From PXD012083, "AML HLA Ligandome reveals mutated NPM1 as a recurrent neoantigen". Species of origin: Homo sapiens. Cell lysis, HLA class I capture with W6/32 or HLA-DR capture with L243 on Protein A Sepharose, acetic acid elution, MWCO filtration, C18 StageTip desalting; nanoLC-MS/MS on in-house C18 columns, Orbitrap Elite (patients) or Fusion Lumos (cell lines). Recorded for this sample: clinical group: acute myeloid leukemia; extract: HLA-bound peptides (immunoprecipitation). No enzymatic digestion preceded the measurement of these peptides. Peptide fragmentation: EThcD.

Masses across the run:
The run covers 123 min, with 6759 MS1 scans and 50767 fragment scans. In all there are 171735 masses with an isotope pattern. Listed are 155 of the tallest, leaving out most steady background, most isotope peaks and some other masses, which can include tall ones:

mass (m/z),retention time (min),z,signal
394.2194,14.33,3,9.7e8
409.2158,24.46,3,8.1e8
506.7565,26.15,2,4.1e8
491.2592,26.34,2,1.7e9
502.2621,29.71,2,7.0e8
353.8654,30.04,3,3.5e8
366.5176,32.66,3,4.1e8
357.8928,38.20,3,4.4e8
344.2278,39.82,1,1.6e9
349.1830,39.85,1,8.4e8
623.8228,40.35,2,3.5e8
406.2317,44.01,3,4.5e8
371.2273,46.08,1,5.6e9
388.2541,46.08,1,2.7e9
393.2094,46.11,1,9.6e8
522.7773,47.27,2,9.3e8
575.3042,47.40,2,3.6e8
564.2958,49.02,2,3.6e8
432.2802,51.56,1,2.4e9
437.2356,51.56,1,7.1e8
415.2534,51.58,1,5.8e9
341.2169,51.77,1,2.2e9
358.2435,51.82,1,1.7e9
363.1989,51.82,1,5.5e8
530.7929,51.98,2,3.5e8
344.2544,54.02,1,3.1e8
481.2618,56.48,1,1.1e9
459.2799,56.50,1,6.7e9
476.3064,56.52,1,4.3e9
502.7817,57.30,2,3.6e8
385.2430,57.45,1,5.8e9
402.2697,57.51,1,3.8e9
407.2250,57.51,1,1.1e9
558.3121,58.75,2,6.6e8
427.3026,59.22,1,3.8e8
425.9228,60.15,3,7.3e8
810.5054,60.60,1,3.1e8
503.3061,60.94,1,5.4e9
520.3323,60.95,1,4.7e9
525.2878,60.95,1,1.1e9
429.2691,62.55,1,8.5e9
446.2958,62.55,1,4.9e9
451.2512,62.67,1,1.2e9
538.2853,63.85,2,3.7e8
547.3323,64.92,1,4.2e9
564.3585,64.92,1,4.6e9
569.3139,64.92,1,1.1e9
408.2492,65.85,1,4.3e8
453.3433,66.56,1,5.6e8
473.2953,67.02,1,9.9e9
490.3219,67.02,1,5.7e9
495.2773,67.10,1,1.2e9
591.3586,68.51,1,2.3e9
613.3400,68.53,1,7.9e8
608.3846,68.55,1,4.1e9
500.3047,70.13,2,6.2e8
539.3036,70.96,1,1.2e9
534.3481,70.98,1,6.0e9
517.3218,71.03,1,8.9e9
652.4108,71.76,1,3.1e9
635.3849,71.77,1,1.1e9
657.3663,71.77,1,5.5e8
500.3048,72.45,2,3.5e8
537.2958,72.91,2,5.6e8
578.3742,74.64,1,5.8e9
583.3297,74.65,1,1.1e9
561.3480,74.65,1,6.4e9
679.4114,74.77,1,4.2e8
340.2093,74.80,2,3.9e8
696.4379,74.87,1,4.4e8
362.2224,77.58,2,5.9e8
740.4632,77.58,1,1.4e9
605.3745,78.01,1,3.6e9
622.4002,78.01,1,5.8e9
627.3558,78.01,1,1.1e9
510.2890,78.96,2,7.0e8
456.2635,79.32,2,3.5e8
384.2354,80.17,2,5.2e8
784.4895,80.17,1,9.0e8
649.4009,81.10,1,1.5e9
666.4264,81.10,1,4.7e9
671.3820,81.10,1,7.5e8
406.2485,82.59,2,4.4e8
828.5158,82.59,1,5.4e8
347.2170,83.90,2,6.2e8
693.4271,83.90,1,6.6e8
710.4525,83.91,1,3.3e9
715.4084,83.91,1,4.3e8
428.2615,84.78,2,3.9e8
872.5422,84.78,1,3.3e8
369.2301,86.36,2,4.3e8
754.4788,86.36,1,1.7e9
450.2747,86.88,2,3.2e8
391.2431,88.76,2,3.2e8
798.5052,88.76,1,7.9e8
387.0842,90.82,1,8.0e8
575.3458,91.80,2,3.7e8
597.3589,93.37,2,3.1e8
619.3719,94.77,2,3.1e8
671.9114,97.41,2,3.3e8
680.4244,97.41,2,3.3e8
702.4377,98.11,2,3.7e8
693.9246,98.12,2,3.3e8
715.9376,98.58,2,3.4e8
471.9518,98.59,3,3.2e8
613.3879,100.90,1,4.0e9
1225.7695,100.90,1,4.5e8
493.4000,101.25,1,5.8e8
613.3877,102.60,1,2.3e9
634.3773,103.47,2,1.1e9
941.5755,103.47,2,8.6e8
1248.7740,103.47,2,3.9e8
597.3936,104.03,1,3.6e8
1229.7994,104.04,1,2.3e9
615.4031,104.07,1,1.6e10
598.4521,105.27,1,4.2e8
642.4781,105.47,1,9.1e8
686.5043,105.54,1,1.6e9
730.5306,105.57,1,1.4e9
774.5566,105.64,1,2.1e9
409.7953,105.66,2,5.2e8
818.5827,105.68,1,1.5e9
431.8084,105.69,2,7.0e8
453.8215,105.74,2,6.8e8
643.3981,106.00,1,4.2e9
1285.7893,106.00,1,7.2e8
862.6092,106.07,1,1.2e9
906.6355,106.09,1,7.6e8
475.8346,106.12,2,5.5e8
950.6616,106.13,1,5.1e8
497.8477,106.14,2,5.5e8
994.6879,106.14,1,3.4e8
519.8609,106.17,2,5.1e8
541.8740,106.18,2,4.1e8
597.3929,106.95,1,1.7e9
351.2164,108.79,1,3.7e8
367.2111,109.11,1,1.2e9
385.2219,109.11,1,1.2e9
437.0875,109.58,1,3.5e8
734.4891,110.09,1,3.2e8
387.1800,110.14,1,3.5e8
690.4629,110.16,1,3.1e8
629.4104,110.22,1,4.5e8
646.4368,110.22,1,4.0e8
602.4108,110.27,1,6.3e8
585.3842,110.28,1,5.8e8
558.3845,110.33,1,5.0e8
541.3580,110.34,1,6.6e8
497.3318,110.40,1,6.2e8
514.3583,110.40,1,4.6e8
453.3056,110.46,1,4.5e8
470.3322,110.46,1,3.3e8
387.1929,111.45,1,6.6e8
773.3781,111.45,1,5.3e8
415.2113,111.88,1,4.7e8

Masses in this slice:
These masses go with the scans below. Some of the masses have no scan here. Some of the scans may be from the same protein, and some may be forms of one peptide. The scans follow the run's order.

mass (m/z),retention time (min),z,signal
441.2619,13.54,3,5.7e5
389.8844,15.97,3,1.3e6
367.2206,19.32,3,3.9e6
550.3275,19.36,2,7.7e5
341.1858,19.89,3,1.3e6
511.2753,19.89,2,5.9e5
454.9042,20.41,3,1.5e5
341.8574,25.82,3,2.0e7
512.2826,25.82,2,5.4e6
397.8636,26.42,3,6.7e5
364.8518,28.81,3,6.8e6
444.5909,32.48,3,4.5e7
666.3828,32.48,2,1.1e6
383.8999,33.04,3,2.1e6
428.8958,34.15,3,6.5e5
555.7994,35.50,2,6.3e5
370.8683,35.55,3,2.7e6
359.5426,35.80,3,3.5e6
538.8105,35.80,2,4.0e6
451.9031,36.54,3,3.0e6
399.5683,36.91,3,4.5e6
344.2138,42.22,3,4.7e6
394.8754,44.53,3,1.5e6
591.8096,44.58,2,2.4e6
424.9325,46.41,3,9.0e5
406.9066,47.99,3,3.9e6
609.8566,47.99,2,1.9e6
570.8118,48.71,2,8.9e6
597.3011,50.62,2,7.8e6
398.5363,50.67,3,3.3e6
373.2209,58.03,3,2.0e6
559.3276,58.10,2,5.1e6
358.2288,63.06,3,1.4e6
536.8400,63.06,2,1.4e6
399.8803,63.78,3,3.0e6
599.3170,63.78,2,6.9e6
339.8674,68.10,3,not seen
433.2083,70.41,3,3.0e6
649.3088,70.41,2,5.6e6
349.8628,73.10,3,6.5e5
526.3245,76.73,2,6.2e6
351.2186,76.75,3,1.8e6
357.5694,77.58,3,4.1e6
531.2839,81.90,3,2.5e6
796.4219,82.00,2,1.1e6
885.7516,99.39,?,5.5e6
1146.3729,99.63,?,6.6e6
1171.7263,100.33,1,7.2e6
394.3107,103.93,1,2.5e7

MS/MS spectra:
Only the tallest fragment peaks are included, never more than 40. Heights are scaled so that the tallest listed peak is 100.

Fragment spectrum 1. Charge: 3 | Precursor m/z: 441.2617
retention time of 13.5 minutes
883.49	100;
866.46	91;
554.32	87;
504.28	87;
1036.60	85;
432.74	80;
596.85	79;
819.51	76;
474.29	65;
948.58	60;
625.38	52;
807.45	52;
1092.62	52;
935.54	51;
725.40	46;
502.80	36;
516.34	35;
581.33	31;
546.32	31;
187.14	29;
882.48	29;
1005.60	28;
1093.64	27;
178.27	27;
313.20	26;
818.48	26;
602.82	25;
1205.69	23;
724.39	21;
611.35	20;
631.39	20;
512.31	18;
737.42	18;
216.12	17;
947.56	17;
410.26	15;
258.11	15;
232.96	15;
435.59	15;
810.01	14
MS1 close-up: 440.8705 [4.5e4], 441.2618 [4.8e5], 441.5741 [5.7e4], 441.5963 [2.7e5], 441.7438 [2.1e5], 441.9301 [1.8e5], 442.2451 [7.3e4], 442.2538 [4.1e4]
Peak assignments: y9++ 554.32; z4 516.34; z6 +RF 819.51; z6++ 410.26; z7 +Q 947.56; z7++ 474.29; z8++ +G 502.80; z9++ +S 546.32; c5 504.28; c7 +RF 807.45; c8 +K 935.54; c9 +T 1036.60; c10++ +R 596.85; z7+H 948.58; z8+H 1005.60; a2 187.14
Match: TLSGQRFKTRK
Probability correct: 0.99
Protein: eIF5-mimic protein 2 (BZW1, Q7L1Q6)

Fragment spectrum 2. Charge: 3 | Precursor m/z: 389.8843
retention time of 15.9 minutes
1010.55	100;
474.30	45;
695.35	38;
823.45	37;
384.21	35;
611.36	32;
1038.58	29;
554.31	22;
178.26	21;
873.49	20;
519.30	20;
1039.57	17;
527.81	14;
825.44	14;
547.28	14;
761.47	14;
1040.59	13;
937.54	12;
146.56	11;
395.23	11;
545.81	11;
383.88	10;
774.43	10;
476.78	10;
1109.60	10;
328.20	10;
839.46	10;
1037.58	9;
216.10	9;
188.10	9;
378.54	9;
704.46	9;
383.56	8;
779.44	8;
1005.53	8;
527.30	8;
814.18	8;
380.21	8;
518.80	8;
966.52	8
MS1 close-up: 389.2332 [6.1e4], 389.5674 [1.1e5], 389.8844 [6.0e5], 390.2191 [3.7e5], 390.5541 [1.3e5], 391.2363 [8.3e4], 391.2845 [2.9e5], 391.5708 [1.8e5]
Peak assignments: y6 839.46; y7++ +I 476.78; y8++ +T 527.30; z3 +VHR 395.23; z5 +HY 695.35; z6 +K 823.45; z8 +TI 1037.58; z8++ 519.30; b2 +NT 216.10; c4 474.30; c5 +H 611.36; c6 +Y 774.43; c7 +V 873.49; c8 +H 1010.55; z7+H 937.54; z8+H 1038.58; a2 188.10; parent-H2O+++ 383.88; parent-NH3+++ 384.21
Match: NTIKHYVHR
Probability correct: 0.99
Protein: Probable ATP-dependent RNA helicase DDX27 (DDX27, Q96GQ7)

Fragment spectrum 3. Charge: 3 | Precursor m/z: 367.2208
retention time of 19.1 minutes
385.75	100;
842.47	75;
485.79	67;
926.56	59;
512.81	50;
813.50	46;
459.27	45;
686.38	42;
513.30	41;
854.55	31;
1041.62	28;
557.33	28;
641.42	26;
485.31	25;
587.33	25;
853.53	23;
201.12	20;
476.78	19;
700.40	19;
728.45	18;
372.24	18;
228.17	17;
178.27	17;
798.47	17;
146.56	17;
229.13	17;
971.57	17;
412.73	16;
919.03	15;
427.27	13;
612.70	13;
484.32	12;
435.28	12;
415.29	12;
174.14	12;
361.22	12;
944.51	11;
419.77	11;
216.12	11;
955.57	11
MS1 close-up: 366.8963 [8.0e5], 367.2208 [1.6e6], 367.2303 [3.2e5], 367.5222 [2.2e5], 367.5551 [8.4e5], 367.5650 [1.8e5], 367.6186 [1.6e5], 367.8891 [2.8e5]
Peak assignments: y6++ 385.75; y7++ +V 435.28; z3 +RKK 415.29; z7 853.53; z7++ 427.27; c5 557.33; c6 +E 686.38; c7 +R 842.47; c8++ +K 485.79; z7+H 854.55; parent-H2O+++ 361.22
Match: ETVPLERKK
Probability correct: 0.99
Protein: Heterogeneous nuclear ribonucleoproteins A2/B1 (HNRNPA2B1, P22626)

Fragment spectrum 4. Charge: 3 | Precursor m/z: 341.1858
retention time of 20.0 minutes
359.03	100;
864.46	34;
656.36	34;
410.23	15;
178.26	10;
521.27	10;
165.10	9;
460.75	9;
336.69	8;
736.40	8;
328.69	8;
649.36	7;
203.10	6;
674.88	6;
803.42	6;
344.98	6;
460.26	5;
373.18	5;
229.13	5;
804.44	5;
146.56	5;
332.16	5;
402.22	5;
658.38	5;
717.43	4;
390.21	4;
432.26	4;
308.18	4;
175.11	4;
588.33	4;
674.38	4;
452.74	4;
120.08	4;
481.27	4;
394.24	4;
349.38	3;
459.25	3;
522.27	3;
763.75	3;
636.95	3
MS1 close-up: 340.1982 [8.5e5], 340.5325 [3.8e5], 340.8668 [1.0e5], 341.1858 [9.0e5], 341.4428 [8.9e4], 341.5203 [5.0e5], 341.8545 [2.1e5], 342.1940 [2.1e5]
Peak assignments: y3 +SQR 390.21; y5++ +PK 308.18; y6++ +G 336.69; y7++ +F 410.23; y8++ +T 460.75; z6 656.36; z6++ 328.69; z7 +F 803.42; z7++ 402.22; z8++ +T 452.74; b2 +TT 203.10; c5 521.27; c6 +K 649.36; c7 +S 736.40; c8 +Q 864.46; y3-NH3 373.18; z7+H 804.44; b3-H2O 332.16; a2 175.11; imm. F 120.08
Match: TTFGPKSQR
Probability correct: 0.99
Protein: Nucleolar GTP-binding protein 2 (GNL2, Q13823)

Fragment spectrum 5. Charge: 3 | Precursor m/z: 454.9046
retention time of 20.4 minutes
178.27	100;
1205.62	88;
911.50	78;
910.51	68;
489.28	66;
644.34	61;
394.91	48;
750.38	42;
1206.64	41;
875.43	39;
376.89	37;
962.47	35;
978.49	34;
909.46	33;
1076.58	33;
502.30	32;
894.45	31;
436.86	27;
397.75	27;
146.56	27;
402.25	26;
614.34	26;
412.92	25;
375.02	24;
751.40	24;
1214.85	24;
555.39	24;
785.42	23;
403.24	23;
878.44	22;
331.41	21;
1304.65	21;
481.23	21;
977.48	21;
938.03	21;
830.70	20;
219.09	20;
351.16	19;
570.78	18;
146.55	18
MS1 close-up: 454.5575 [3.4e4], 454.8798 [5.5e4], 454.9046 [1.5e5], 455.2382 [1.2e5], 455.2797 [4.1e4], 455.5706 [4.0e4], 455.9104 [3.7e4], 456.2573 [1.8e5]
Peak assignments: none made
Match: not identified

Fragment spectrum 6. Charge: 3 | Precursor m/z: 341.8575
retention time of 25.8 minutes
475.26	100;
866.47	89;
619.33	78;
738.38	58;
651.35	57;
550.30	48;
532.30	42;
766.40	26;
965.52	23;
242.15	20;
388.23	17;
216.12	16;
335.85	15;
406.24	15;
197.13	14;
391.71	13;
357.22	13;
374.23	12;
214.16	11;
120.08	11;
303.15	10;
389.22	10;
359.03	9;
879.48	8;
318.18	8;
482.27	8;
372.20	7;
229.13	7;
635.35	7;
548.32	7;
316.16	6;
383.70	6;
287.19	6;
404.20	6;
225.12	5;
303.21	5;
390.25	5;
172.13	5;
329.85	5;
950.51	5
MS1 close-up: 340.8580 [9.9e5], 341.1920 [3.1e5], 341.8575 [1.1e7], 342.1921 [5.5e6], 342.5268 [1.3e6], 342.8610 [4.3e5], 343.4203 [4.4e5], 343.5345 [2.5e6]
Peak assignments: y2 +KR 303.21; y6 635.35; y6++ 318.18; y7++ +F 391.71; z2 +KR 287.19; z3 +S 374.23; z5 +GT 532.30; z6 +S 619.33; z7 +F 766.40; z7++ 383.70; z8 +I 879.48; b2 +QI 242.15; b3 +F 389.22; c3 +QIF 406.24; c5 +SG 550.30; c6 +T 651.35; c7 +S 738.38; c8 +K 866.47; b2-NH3 225.12; b3-NH3 372.20; a2 214.16; parent-H2O+++ 335.85; imm. F 120.08
Match: QIFSGTSKR
Probability correct: 0.99
Protein: N-myc-interactor (NMI, Q13287)

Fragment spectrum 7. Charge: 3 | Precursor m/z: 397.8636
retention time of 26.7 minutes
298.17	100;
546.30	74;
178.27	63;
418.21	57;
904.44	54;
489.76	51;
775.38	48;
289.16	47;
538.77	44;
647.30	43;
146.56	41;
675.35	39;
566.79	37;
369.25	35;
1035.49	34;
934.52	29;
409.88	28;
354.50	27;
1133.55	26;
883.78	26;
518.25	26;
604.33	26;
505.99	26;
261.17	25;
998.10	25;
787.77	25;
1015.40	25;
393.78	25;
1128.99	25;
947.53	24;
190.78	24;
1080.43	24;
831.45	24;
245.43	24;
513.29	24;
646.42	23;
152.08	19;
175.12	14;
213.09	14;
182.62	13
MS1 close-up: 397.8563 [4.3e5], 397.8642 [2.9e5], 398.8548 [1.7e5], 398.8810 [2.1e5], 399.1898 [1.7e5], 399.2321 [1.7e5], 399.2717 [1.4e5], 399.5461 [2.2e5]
Peak assignments: y8 1035.49; z4 518.25; z5 +E 647.30; z6 +K 775.38; z7 +E 904.44; b8++ 538.77; c2 +RD 289.16; c3 +E 418.21; c4 +K 546.30; c5 +E 675.35; c6 +R 831.45; c7++ +F 489.76; y2-H2O 213.09
Match: RDEKERFDP
Probability correct: 0.99
Protein: eIF5-mimic protein 2 (BZW1, Q7L1Q6)

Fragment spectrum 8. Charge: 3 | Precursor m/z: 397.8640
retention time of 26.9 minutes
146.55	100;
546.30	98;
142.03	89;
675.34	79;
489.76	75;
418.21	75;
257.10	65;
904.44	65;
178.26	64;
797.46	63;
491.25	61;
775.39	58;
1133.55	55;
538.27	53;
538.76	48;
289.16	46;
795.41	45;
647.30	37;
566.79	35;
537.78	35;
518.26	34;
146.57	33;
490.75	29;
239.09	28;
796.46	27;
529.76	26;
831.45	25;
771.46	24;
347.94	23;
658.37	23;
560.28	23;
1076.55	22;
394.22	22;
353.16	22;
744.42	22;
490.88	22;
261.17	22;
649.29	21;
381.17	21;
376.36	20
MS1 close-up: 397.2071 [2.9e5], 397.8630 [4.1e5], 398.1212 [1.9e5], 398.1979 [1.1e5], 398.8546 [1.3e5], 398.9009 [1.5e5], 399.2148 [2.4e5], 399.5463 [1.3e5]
Same precursor as scan 7 and at about the same time. Recurring here: scan 7's c4, c5, c6, c7++, z4, z5, z6 and z7.
Peak assignments: z4 518.26; z5 +E 647.30; z6 +K 775.39; z7 +E 904.44; b8++ 538.76; c2 +RD 289.16; c3 +E 418.21; c4 +K 546.30; c5 +E 675.34; c6 +R 831.45; c7++ +F 489.76; b8-H2O++ 529.76
Match: RDEKERFDP
Probability correct: 0.99
Protein: eIF5-mimic protein 2 (BZW1, Q7L1Q6)

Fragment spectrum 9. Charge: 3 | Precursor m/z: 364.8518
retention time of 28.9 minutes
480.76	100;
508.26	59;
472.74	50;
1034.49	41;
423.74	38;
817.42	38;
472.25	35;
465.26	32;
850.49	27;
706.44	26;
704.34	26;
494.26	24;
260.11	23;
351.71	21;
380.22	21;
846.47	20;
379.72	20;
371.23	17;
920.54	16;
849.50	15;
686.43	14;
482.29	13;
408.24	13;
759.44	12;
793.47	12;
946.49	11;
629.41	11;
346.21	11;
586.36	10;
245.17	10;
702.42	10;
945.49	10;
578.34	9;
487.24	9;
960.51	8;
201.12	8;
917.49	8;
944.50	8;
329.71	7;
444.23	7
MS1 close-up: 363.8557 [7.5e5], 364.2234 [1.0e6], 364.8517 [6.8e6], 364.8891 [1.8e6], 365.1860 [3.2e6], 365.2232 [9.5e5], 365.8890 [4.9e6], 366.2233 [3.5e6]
Peak assignments: c4 346.21; c8 702.42; c9 +G 759.44; c10 +S 846.47; c12 +GG 960.51
Match: AIGSAATLGSGGM
Probability correct: 0.25
Protein: Arf-GAP with coiled-coil, ANK repeat and PH domain-containing protein 1 (ACAP1, Q15027), if the peptide is right

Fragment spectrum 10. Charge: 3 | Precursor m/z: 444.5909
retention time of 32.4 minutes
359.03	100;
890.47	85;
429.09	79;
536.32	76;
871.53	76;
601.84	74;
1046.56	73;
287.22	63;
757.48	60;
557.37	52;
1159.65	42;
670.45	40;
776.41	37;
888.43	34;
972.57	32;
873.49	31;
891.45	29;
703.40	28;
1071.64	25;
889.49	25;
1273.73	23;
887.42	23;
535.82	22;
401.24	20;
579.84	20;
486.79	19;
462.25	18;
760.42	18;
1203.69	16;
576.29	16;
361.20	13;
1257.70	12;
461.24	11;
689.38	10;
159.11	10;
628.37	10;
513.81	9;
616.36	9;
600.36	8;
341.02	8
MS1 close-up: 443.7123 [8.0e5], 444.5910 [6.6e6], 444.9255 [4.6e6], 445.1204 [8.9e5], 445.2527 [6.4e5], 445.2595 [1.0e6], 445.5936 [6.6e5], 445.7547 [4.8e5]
Peak assignments: z3 +VMK 361.20; z4 +T 462.25; z5 +N 576.29; z7 +IS 776.41; z8 +N 890.47; z9 +R 1046.56; z10 +I 1159.65; c2 +RI 287.22; c4 +RN 557.37; c5 +I 670.45; c6 +S 757.48; c7 +N 871.53; c8 +T 972.57; c8++ 486.79; c9 +V 1071.64; c9++ 536.32; c10++ +M 601.84; y4-NH3 461.24
Match: RIRNISNTVMK
Probability correct: 0.99
Protein: Heat shock 70 kDa protein 14 (HSPA14, Q0VDF9)

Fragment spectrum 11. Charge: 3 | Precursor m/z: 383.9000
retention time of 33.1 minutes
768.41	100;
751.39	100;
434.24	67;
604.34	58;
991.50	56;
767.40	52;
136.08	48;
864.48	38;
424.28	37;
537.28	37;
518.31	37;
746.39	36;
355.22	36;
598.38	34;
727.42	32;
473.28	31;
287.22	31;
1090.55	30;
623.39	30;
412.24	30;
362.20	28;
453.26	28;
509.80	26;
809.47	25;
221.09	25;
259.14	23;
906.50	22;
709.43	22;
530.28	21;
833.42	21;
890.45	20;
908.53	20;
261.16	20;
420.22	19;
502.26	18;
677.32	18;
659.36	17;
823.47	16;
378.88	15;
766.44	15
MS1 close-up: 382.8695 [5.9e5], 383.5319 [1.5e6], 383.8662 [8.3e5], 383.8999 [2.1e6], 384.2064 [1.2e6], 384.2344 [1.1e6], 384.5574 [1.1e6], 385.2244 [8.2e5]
Peak assignments: z5 598.38; z6 +E 727.42; z7 +H 864.48; b7++ 453.26; b8++ +I 509.80; c2 +IR 287.22; c3 +H 424.28; c5 +ER 709.43; c5++ 355.22; c6 +N 823.47; c6++ 412.24; c8++ +VI 518.31
Match: IRHERNVIL
Probability correct: 0.99
Protein: FMR1-interacting protein NUFIP1 (NUFIP1, Q9UHK0)

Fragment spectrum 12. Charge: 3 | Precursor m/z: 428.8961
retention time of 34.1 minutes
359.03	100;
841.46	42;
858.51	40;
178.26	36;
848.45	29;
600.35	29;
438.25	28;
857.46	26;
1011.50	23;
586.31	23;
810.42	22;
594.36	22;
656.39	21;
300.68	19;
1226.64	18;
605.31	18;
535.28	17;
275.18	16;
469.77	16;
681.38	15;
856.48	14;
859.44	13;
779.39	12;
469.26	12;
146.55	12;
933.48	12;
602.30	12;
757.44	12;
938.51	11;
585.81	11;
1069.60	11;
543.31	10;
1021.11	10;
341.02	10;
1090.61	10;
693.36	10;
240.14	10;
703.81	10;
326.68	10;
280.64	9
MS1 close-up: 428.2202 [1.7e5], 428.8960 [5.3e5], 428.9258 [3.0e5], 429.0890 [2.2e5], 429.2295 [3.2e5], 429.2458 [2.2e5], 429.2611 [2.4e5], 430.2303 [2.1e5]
Peak assignments: z5 605.31; z7 +RS 848.45; z8 +Y 1011.50; c2 +TR 275.18; c3 +Y 438.25; c4 +R 594.36; c5 +S 681.38; c6 +E 810.42; c7 +K 938.51; c7++ 469.77; c8++ +M 535.28; c9++ +T 585.81
Match: TRYRSEKMTL
Probability correct: 0.99
Protein: Nuclear protein AMMECR1 (AMMECR1, Q9Y4X0)

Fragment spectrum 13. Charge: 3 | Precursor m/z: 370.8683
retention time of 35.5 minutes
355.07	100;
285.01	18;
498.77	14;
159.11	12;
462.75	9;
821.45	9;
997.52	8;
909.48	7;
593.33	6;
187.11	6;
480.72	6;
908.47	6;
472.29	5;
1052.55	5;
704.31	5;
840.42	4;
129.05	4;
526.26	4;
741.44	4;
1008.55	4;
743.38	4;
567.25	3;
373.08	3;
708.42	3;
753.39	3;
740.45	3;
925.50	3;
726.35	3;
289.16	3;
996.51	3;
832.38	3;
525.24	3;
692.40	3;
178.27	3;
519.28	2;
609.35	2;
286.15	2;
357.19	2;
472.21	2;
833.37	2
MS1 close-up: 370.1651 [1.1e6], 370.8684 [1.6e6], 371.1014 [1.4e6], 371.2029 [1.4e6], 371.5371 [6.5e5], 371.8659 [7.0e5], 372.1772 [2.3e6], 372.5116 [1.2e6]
Peak assignments: y4 472.29; y5 +H 609.35; y6 +V 708.42; y8++ +SE 462.75; z5 593.33; z6 +V 692.40; z8 +SE 908.47; b2 +SV 187.11; c5 519.28; c7 +HP 753.39; c8 +S 840.42; c9 +R 996.51; c9++ 498.77; z8+H 909.48; z9+H 1008.55; a2 159.11
Match: SVSEVHPSRL
Probability correct: 0.99
Protein: Signal transducer and activator of transcription 1-alpha/beta (STAT1, P42224)

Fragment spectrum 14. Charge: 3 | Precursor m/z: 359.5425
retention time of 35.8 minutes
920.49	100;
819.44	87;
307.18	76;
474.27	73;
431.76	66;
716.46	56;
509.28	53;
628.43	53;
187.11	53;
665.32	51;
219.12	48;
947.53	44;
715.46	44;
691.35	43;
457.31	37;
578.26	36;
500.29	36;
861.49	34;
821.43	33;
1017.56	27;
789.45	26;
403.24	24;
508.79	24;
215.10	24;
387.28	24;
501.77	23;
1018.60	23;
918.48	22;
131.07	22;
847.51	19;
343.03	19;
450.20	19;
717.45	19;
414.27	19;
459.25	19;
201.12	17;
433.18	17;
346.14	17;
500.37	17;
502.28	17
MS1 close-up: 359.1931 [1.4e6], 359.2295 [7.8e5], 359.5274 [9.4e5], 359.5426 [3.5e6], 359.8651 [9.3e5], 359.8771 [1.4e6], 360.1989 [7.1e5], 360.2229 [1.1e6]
Peak assignments: y7++ 431.76; z3 +KKK 387.28; z4 +L 500.37; z5 +Q 628.43; z6 +S 715.46; b2 +DV 215.10; b3 +M 346.14; b4 +S 433.18; c4 450.20; c5 +Q 578.26; c6 +L 691.35; c7 +K 819.44; c8 +K 947.53; c8++ 474.27; z6+H 716.46; z7+H 847.51; a2 187.11
Match: DVMSQLKKK
Probability correct: 0.99
Protein: Probable ATP-dependent RNA helicase DDX27 (DDX27, Q96GQ7)

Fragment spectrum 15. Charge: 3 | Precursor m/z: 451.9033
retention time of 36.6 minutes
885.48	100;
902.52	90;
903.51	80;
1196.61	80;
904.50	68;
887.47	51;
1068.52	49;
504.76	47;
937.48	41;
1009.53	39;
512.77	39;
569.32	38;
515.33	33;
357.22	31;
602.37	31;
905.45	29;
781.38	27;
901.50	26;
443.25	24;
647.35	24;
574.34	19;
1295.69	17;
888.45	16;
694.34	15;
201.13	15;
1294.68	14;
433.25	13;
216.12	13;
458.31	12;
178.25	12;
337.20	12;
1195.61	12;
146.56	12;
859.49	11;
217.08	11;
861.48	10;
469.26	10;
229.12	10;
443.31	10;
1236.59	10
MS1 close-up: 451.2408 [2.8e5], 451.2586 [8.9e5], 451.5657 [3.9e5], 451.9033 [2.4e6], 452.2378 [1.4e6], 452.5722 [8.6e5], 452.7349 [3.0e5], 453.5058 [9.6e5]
Peak assignments: y7++ 469.26; y8++ +S 512.77; y9++ +I 569.32; z4 574.34; z8++ 504.76; b2 +DT 217.08; c6 694.34; c7 +S 781.38; c8 +R 937.48; c9 +M 1068.52; c10 +K 1196.61; z8+H 1009.53; c10-H 1195.61
Match: DTISPYSRMKR
Probability correct: 0.99
Protein: Sphingolipid delta(4)-desaturase DES1 (DEGS1, O15121)

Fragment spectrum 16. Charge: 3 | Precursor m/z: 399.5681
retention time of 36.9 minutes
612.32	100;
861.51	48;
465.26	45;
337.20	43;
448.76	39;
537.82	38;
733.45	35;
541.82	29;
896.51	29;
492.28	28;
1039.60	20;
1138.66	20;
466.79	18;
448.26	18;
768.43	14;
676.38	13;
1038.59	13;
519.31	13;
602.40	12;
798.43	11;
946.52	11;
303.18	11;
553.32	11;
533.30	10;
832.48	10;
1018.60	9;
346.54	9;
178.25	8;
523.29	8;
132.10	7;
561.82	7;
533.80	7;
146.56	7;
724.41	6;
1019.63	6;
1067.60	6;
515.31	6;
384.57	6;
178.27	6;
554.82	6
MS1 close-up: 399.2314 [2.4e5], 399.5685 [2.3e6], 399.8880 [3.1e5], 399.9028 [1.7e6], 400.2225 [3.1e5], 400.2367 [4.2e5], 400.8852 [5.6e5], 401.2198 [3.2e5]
Peak assignments: y1 +L 132.10; y5 602.40; z6 733.45; z7 +Q 861.51; b8++ 533.30; c2 +YR 337.20; c3 +Q 465.26; c4 +F 612.32; c5 +R 768.43; c6 +K 896.51; c6++ 448.76; c7++ +S 492.28; c8++ +V 541.82; internal FRKS 519.31
Match: YRQFRKSVL
Probability correct: 0.99
Protein: Bcl-2-associated transcription factor 1 (BCLAF1, Q9NYF8)

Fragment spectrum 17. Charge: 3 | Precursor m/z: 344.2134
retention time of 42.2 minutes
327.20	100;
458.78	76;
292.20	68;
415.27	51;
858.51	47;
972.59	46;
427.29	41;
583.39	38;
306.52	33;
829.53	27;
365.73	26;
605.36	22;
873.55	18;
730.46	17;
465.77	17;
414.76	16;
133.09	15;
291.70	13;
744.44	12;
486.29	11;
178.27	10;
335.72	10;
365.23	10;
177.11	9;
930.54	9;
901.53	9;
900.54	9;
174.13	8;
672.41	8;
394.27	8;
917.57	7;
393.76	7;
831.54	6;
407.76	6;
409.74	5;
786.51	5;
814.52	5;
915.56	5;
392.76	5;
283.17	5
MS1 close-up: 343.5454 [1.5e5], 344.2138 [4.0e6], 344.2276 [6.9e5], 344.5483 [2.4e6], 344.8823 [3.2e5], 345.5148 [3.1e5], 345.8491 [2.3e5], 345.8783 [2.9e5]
Peak assignments: z5 605.36; z7 +RP 858.51; c1 +R 174.13; c3 +RP 427.29; c4 +R 583.39; c4++ 292.20; c5 +F 730.46; c5++ 365.73; c6 +V 829.53; c6++ 415.27; c7++ +S 458.78; c7-H 915.56
Match: RRPRFVSL
Probability correct: 0.99
Protein: Large ribosomal subunit protein mL63 (MRPL57, Q9BQC6)

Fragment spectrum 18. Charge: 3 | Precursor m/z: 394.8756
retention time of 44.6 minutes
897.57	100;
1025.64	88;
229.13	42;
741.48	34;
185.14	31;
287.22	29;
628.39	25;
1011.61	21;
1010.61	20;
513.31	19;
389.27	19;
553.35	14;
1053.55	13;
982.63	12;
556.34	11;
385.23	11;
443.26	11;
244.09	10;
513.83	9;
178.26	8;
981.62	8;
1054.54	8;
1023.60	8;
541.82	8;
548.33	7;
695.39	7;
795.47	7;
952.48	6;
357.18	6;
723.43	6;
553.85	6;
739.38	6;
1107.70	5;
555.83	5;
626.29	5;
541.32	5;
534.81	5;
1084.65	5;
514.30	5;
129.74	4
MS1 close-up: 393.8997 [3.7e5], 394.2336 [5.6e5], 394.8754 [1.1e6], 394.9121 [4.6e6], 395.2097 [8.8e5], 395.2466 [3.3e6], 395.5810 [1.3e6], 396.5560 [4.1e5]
Peak assignments: z6 695.39; b2 +DQ 244.09; c5 626.29; c6 +L 739.38; c8 +NV 952.48; y4-H2O 443.26; y5-H2O 556.34
Match: DQLDHLNVTK
Probability correct: 0.90
Protein: Large ribosomal subunit protein mL63 (MRPL57, Q9BQC6)

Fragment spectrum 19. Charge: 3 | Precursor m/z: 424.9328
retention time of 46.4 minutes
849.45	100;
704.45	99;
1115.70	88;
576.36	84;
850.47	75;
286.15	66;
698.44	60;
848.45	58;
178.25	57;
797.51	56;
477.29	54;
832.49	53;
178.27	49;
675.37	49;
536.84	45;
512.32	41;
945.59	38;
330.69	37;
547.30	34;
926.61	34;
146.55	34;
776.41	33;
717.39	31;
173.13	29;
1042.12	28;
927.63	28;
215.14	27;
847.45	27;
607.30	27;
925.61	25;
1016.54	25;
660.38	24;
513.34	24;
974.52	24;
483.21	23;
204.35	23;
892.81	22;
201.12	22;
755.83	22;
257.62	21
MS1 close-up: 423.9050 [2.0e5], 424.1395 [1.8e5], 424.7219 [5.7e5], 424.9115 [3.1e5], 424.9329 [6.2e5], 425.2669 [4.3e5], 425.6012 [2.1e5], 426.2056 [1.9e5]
Peak assignments: y9++ 536.84; z6 698.44; z7 +V 797.51; z8 +K 925.61; b2 +TV 201.12; c4 477.29; c5 +V 576.36; c6 +K 704.45; c7 +Q 832.49; c8 +I 945.59; c10 +LG 1115.70; b9-H2O++ 512.32; a2 173.13
Match: TVMKVKQILGR
Probability correct: 0.99
Protein: Heat shock 70 kDa protein 14 (HSPA14, Q0VDF9)

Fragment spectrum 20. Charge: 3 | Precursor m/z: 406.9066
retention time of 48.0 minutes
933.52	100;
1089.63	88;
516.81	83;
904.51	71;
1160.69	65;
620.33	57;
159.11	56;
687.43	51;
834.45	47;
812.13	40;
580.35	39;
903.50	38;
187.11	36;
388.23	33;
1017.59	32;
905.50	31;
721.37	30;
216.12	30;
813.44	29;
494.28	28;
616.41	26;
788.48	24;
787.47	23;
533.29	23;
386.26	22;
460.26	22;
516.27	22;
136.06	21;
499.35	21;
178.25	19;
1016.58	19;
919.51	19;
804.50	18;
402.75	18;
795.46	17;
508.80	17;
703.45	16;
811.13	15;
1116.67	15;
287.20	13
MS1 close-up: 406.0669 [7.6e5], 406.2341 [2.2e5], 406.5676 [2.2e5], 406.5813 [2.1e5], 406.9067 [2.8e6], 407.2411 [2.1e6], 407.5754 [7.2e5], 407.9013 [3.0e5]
Peak assignments: y5 616.41; y6 +S 703.45; y7 +T 804.50; y7++ 402.75; y8 +D 919.51; y8++ 460.26; y9++ +I 516.81; z2 +RK 287.20; z3 +V 386.26; z4 +I 499.35; z6 +ST 687.43; z7 +T 788.48; z8 +D 903.50; z9 +I 1016.58; z9++ 508.80; b2 +SV 187.11; b5 +IDT 516.27; c5 533.29; c6 +S 620.33; c7 +T 721.37; c8 +I 834.45; c9 +V 933.52; c10 +R 1089.63; y7-NH3 787.47; z8+H 904.51; z9+H 1017.59; z10+H 1116.67; a2 159.11
Match: SVIDTSTIVRK
Probability correct: 0.99
Protein: Striatin (STRN, O43815)

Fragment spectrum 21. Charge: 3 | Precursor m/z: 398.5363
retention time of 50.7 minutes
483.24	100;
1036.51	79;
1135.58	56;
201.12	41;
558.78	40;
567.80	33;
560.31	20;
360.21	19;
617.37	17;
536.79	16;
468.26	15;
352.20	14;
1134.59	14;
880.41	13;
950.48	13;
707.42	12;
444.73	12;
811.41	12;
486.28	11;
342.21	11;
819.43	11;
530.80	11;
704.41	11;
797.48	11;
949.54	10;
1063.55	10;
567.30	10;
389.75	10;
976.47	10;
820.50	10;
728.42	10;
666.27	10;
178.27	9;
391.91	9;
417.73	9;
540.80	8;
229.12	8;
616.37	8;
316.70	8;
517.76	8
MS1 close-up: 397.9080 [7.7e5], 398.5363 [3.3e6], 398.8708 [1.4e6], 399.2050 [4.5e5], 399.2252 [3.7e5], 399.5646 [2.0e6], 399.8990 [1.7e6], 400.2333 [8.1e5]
Peak assignments: y5++ 316.70; y6++ +S 360.21; y7++ +D 417.73; y8++ +M 483.24; z5 616.37; z6++ +S 352.20; b2 +DI 229.12; c6 666.27; c8 +LT 880.41; c9 +R 1036.51; z5+H 617.37; z6+H 704.41; z9+H 1063.55; a2 201.12
Match: DIMDSSLTRR
Probability correct: 0.99
Protein: Farnesyl pyrophosphate synthase (FDPS, P14324)

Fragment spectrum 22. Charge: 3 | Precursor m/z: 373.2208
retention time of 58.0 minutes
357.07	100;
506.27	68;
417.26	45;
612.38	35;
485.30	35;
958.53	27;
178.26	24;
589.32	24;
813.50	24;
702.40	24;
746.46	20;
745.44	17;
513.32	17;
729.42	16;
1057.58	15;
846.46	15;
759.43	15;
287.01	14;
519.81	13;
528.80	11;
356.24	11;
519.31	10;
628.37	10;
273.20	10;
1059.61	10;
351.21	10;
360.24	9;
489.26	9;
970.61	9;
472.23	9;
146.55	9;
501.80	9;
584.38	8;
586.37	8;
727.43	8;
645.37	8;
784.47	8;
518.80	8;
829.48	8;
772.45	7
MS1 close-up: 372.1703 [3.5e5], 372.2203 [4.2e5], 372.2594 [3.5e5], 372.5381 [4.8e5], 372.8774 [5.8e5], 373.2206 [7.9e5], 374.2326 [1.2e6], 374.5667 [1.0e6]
Peak assignments: y4 506.27; z5 589.32; z6 +L 702.40; z7 +G 759.43; z8 +S 846.46; b5 513.32; b6 +V 612.38; c2 +RV 273.20; c3 +S 360.24; c4 +G 417.26; c8 813.50; c9++ +R 485.30; y6-NH3++ 351.21
Match: RVSGLVPSRF
Probability correct: 0.99
Protein: Transmembrane protein 107 (TMEM107, Q6UX40)

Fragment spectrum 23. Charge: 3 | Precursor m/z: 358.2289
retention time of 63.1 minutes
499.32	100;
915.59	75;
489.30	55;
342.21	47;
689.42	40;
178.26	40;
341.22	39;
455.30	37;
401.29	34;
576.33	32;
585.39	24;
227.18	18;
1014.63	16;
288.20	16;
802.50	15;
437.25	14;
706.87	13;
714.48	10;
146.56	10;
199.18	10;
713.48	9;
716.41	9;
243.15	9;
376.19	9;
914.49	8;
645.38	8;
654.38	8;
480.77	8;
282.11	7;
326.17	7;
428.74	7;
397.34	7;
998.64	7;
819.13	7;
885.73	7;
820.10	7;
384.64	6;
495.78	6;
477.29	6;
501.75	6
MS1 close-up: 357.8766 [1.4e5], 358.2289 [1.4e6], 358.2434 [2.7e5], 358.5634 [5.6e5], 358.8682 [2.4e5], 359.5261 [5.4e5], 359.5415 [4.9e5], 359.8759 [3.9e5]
Peak assignments: y2 +IR 288.20; y3 +L 401.29; z5 585.39; z6 +K 713.48; c4 489.30; c5 +S 576.33; c6 +L 689.42; c7 +L 802.50; c8 +I 915.59; z6+H 714.48; b3-H2O 326.17; b6-H2O 654.38
Match: ETIKSLLIR
Probability correct: 0.99
Protein: Lipid droplet-associated hydrolase (LDAH, Q9H6V9)

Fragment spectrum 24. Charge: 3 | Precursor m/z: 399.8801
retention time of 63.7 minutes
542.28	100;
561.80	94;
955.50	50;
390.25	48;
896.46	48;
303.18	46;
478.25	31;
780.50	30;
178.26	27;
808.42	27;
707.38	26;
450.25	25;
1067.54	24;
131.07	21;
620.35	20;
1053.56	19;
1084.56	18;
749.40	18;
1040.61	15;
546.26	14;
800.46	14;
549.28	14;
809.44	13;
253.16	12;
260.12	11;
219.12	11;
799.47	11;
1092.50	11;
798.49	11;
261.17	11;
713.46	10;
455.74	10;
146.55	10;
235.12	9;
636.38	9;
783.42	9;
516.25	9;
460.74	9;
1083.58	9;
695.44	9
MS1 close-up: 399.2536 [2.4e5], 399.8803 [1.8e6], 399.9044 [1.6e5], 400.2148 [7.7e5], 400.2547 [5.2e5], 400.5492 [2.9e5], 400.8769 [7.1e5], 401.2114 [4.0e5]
Peak assignments: y5 636.38; z5 620.35; z6 +E 749.40; z7 +F 896.46; c2 +ER 303.18; c3 +F 450.25; c5 +EK 707.38; c6 +T 808.42; c7 +F 955.50; c7++ 478.25; c8 +Q 1083.58; c8++ 542.28; b7-H2O++ 460.74
Match: ERFEKTFQL
Probability correct: 0.99
Protein: Mannosyl-oligosaccharide glucosidase (MOGS, Q13724)

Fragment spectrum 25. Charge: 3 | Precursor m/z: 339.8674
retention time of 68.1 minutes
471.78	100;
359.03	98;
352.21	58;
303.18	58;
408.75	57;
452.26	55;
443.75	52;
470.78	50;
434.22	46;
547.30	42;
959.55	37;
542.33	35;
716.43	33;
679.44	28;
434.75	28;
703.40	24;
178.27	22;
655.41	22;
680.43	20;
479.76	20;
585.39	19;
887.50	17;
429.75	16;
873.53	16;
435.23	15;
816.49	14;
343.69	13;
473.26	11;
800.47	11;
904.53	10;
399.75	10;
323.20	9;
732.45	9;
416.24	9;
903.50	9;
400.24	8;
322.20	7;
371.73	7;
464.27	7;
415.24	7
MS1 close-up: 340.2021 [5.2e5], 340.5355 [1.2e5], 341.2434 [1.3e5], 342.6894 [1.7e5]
Peak assignments: y6 732.45; z5 585.39; z6 +M 716.43; b5++ 343.69; b6++ +L 400.24; b7++ +S 443.75; c2 +ER 303.18; c3 +M 434.22; c4 +L 547.30; c5 +R 703.40; c5++ 352.21; c6 +L 816.49; c6++ 408.75; c7++ +S 452.26; z7+H 873.53; b7-H2O++ 434.75; b7-NH3++ 435.23
Match: ERMLRLSL
Probability correct: 0.99
Protein: Endoplasmin (HSP90B1, P14625)

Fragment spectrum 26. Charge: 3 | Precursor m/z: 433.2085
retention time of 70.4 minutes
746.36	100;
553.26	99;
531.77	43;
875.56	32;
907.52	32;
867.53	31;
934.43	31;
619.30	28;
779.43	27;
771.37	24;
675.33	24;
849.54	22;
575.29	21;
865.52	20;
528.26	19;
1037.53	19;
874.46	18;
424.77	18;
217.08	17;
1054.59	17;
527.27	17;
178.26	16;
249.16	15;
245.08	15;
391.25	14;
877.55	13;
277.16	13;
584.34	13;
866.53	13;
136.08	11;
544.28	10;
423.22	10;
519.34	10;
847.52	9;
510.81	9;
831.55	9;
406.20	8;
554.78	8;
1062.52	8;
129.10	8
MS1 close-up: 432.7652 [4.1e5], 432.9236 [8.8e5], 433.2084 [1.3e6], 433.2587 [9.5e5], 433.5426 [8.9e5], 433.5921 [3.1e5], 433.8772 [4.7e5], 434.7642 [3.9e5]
Peak assignments: y4 544.28; y8++ 527.27; z4 528.26; z5 +F 675.33; z6 +A 746.36; z7 +K 874.46; z8 +Y 1037.53; b2 +DE 245.08; c4 553.26; c6 +AF 771.37; c7 +Y 934.43; c8 +K 1062.52; c8++ 531.77; c9++ +S 575.29; a2 217.08; imm. Y 136.08
Match: DEYKAFYKSF
Probability correct: 0.99
Protein: Endoplasmin (HSP90B1, P14625)

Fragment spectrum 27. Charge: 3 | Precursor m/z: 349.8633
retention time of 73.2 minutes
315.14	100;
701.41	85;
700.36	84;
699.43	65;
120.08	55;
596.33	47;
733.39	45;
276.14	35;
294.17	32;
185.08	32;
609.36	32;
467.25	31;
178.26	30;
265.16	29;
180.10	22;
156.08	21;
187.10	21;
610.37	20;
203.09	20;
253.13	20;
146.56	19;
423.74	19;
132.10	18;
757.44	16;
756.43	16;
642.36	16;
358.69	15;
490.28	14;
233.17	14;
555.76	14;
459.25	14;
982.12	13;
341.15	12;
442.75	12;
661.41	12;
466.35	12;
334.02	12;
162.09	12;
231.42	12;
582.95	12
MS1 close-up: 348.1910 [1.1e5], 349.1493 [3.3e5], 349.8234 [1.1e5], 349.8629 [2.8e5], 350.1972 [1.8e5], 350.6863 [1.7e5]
Peak assignments: y1 +L 132.10; z5 609.36; z6 +F 756.43; z7++ +Q 442.75; b2 +FQ 276.14; b5++ +FRH 358.69; c4 596.33; c5 +H 733.39; c6++ +L 423.74; c7++ +S 467.25; z5+H 610.37; z6+H 757.44; imm. F 120.08
Match: FQFRHLSL
Probability correct: 0.99
Protein: Cleavage and polyadenylation specificity factor subunit 2 (CPSF2, Q9P2I0)

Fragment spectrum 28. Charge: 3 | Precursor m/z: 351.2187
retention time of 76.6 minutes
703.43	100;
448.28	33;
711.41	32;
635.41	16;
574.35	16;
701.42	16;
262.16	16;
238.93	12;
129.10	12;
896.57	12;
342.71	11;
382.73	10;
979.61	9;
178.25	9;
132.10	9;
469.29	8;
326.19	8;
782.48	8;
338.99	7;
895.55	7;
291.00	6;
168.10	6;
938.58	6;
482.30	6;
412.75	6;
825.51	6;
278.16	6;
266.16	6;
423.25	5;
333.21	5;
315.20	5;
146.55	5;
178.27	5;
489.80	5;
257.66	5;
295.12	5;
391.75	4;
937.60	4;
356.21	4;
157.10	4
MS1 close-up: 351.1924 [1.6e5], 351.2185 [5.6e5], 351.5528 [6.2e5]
Peak assignments: y1 +L 132.10; y7 895.55; y7++ 448.28; z5 635.41; z6 +F 782.48; z6++ 391.75; z8++ +VP 489.80; b2 +GV 157.10; c5 574.35; c6 +H 711.41; c6++ 356.21; c7++ +L 412.75; c8++ +L 469.29; z8+H 979.61; a2 129.10
Match: GVPFRHLLL
Probability correct: 0.99
Protein: T-cell surface glycoprotein CD4 (CD4, P01730)

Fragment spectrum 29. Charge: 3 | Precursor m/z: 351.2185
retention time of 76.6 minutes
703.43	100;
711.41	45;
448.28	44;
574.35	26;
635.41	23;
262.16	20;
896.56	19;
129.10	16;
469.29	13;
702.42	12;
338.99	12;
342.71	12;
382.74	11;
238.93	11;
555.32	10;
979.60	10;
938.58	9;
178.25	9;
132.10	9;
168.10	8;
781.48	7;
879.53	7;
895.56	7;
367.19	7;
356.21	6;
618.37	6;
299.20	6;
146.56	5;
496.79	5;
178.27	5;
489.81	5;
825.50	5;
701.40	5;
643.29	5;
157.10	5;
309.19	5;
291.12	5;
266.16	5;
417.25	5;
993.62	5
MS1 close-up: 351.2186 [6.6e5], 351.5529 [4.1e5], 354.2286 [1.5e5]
The same precursor as scan 28 and at about the same time. Recurring here: that scan's c6, c6++, c8++, y1, y7, y7++, z5 and z8++.
Peak assignments: y1 +L 132.10; y7 895.56; y7++ 448.28; z5 635.41; z7 +PF 879.53; z8++ +V 489.81; b2 +GV 157.10; c5 574.35; c6 +H 711.41; c6++ 356.21; c8++ +LL 469.29; y6-NH3 781.48; a2 129.10
Match: GVPFRHLLL
Probability correct: 0.99
Protein: T-cell surface glycoprotein CD4 (CD4, P01730)

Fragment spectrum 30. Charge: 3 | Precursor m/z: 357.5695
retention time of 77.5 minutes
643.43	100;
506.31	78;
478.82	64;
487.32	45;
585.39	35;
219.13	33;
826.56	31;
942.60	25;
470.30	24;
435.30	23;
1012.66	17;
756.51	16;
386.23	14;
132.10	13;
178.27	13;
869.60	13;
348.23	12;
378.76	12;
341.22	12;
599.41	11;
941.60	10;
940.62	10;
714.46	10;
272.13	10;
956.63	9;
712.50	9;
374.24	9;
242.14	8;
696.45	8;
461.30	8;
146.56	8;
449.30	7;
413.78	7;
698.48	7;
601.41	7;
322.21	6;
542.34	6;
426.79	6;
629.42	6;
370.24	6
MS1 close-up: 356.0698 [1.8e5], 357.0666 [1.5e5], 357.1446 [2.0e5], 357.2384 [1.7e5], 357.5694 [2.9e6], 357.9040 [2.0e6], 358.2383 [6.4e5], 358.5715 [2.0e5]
Peak assignments: y1 +L 132.10; y2 +S 219.13; y5 +RLI 601.41; z5 585.39; z6 +I 698.48; z7 +K 826.56; z8 +D 941.60; b4 470.30; b6++ +RL 370.24; b7++ +I 426.79; c3 +LDK 374.24; c4 +I 487.32; c5 +R 643.43; c5++ 322.21; c6 +L 756.51; c6++ 378.76; c7 +I 869.60; c7++ 435.30; c8 +S 956.63; c8++ 478.82; z8+H 942.60; b8-H2O++ 461.30
Match: LDKIRLISL
Probability correct: 0.99
Protein: Endoplasmin (HSP90B1, P14625)

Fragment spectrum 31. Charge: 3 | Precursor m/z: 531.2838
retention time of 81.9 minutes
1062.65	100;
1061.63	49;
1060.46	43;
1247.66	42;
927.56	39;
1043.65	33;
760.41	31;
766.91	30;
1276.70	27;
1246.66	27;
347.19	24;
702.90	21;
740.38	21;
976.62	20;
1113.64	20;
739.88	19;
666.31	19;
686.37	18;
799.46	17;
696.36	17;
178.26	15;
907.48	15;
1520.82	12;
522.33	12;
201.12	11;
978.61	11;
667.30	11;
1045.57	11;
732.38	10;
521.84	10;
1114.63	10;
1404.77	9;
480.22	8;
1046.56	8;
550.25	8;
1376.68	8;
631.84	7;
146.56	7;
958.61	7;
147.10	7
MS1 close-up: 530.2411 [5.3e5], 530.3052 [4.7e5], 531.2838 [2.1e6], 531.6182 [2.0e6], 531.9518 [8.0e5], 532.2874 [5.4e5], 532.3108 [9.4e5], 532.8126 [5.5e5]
Peak assignments: y10++ 631.84; y11++ +E 696.36; y12++ +S 739.88; z4 480.22; z5 +W 666.31; z7 +LK 907.48; z10 +EPI 1246.66; b2 +LS 201.12; c3 +LSE 347.19; c6 +EPI 686.37; c7 +L 799.46; c8 +K 927.56; c9 +W 1113.64; c10 +Y 1276.70; c11 +K 1404.77; c11++ 702.90; c12++ +D 760.41; z10+H 1247.66; y12++ isotope 740.38
Match: LSEEPILKWYKDA
Probability correct: 0.99
Protein: eIF5-mimic protein 2 (BZW1, Q7L1Q6)

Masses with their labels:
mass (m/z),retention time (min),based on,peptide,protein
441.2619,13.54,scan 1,TLSGQRFKTRK,BZW1
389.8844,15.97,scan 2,NTIKHYVHR,DDX27
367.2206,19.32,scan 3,ETVPLERKK,HNRNPA2B1
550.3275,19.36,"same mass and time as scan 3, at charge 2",ETVPLERKK,HNRNPA2B1
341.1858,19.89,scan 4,TTFGPKSQR,GNL2
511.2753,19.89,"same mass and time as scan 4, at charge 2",TTFGPKSQR,GNL2
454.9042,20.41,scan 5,not assigned,-
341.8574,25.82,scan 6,QIFSGTSKR,NMI
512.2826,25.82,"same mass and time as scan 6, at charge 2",QIFSGTSKR,NMI
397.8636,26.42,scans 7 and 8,RDEKERFDP,BZW1
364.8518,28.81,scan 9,AIGSAATLGSGGM (only a guess),"ACAP1, if the peptide is right"
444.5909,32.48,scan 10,RIRNISNTVMK,HSPA14
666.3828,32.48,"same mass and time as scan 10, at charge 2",RIRNISNTVMK,HSPA14
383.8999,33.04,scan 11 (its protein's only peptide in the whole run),IRHERNVIL,NUFIP1 (rests on one peptide)
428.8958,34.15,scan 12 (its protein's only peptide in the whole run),TRYRSEKMTL,AMMECR1 (rests on one peptide)
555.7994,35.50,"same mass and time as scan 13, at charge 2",SVSEVHPSRL,STAT1
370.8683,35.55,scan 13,SVSEVHPSRL,STAT1
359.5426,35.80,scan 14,DVMSQLKKK,DDX27
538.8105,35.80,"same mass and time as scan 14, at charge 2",DVMSQLKKK,DDX27
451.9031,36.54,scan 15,DTISPYSRMKR,DEGS1
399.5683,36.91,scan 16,YRQFRKSVL,BCLAF1
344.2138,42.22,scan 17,RRPRFVSL,MRPL57
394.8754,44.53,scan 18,DQLDHLNVTK,MRPL57
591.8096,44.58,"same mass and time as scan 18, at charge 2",DQLDHLNVTK,MRPL57
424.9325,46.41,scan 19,TVMKVKQILGR,HSPA14
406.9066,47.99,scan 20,SVIDTSTIVRK,STRN
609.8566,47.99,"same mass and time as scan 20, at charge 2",SVIDTSTIVRK,STRN
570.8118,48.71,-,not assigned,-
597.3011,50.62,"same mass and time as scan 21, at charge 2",DIMDSSLTRR,FDPS
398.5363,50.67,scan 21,DIMDSSLTRR,FDPS
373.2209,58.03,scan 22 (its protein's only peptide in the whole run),RVSGLVPSRF,TMEM107 (rests on one peptide)
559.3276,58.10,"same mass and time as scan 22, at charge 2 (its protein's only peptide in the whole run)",RVSGLVPSRF,TMEM107 (rests on one peptide)
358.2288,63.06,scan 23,ETIKSLLIR,LDAH
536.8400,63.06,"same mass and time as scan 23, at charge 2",ETIKSLLIR,LDAH
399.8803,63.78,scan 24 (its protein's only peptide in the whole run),ERFEKTFQL,MOGS (rests on one peptide)
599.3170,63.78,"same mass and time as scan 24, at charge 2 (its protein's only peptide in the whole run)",ERFEKTFQL,MOGS (rests on one peptide)
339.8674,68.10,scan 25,ERMLRLSL,HSP90B1
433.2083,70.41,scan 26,DEYKAFYKSF,HSP90B1
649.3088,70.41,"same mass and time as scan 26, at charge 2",DEYKAFYKSF,HSP90B1
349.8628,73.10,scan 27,FQFRHLSL,CPSF2
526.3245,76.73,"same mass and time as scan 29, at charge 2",GVPFRHLLL,CD4
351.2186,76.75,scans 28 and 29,GVPFRHLLL,CD4
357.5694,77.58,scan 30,LDKIRLISL,HSP90B1
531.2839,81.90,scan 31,LSEEPILKWYKDA,BZW1
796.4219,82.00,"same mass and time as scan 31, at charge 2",LSEEPILKWYKDA,BZW1
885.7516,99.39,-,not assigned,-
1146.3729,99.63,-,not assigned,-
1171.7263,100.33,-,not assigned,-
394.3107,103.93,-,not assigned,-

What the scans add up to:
- Scans 1, 7, 8 and 31: 3 peptides of eIF5-mimic protein 2 (BZW1, Q7L1Q6). These scans cover residues 10-29 and 372-384 of its 419 residues.
- Scans 2 and 14: 2 peptides of Probable ATP-dependent RNA helicase DDX27 (DDX27, Q96GQ7). These scans cover residues 72-80 and 511-519 of its 765 residues.
- Scans 10 and 19: 2 peptides of Heat shock 70 kDa protein 14 (HSPA14, Q0VDF9). These scans cover residues 56-73 of its 509 residues.
- Scans 17 and 18: 2 peptides of Large ribosomal subunit protein mL63 (MRPL57, Q9BQC6). These scans cover residues 22-29 and 90-99 of its 102 residues.
- Scans 25, 26 and 30: 3 peptides of Endoplasmin (HSP90B1, P14625). These scans cover residues 112-120, 353-362 and 740-747 of its 803 residues.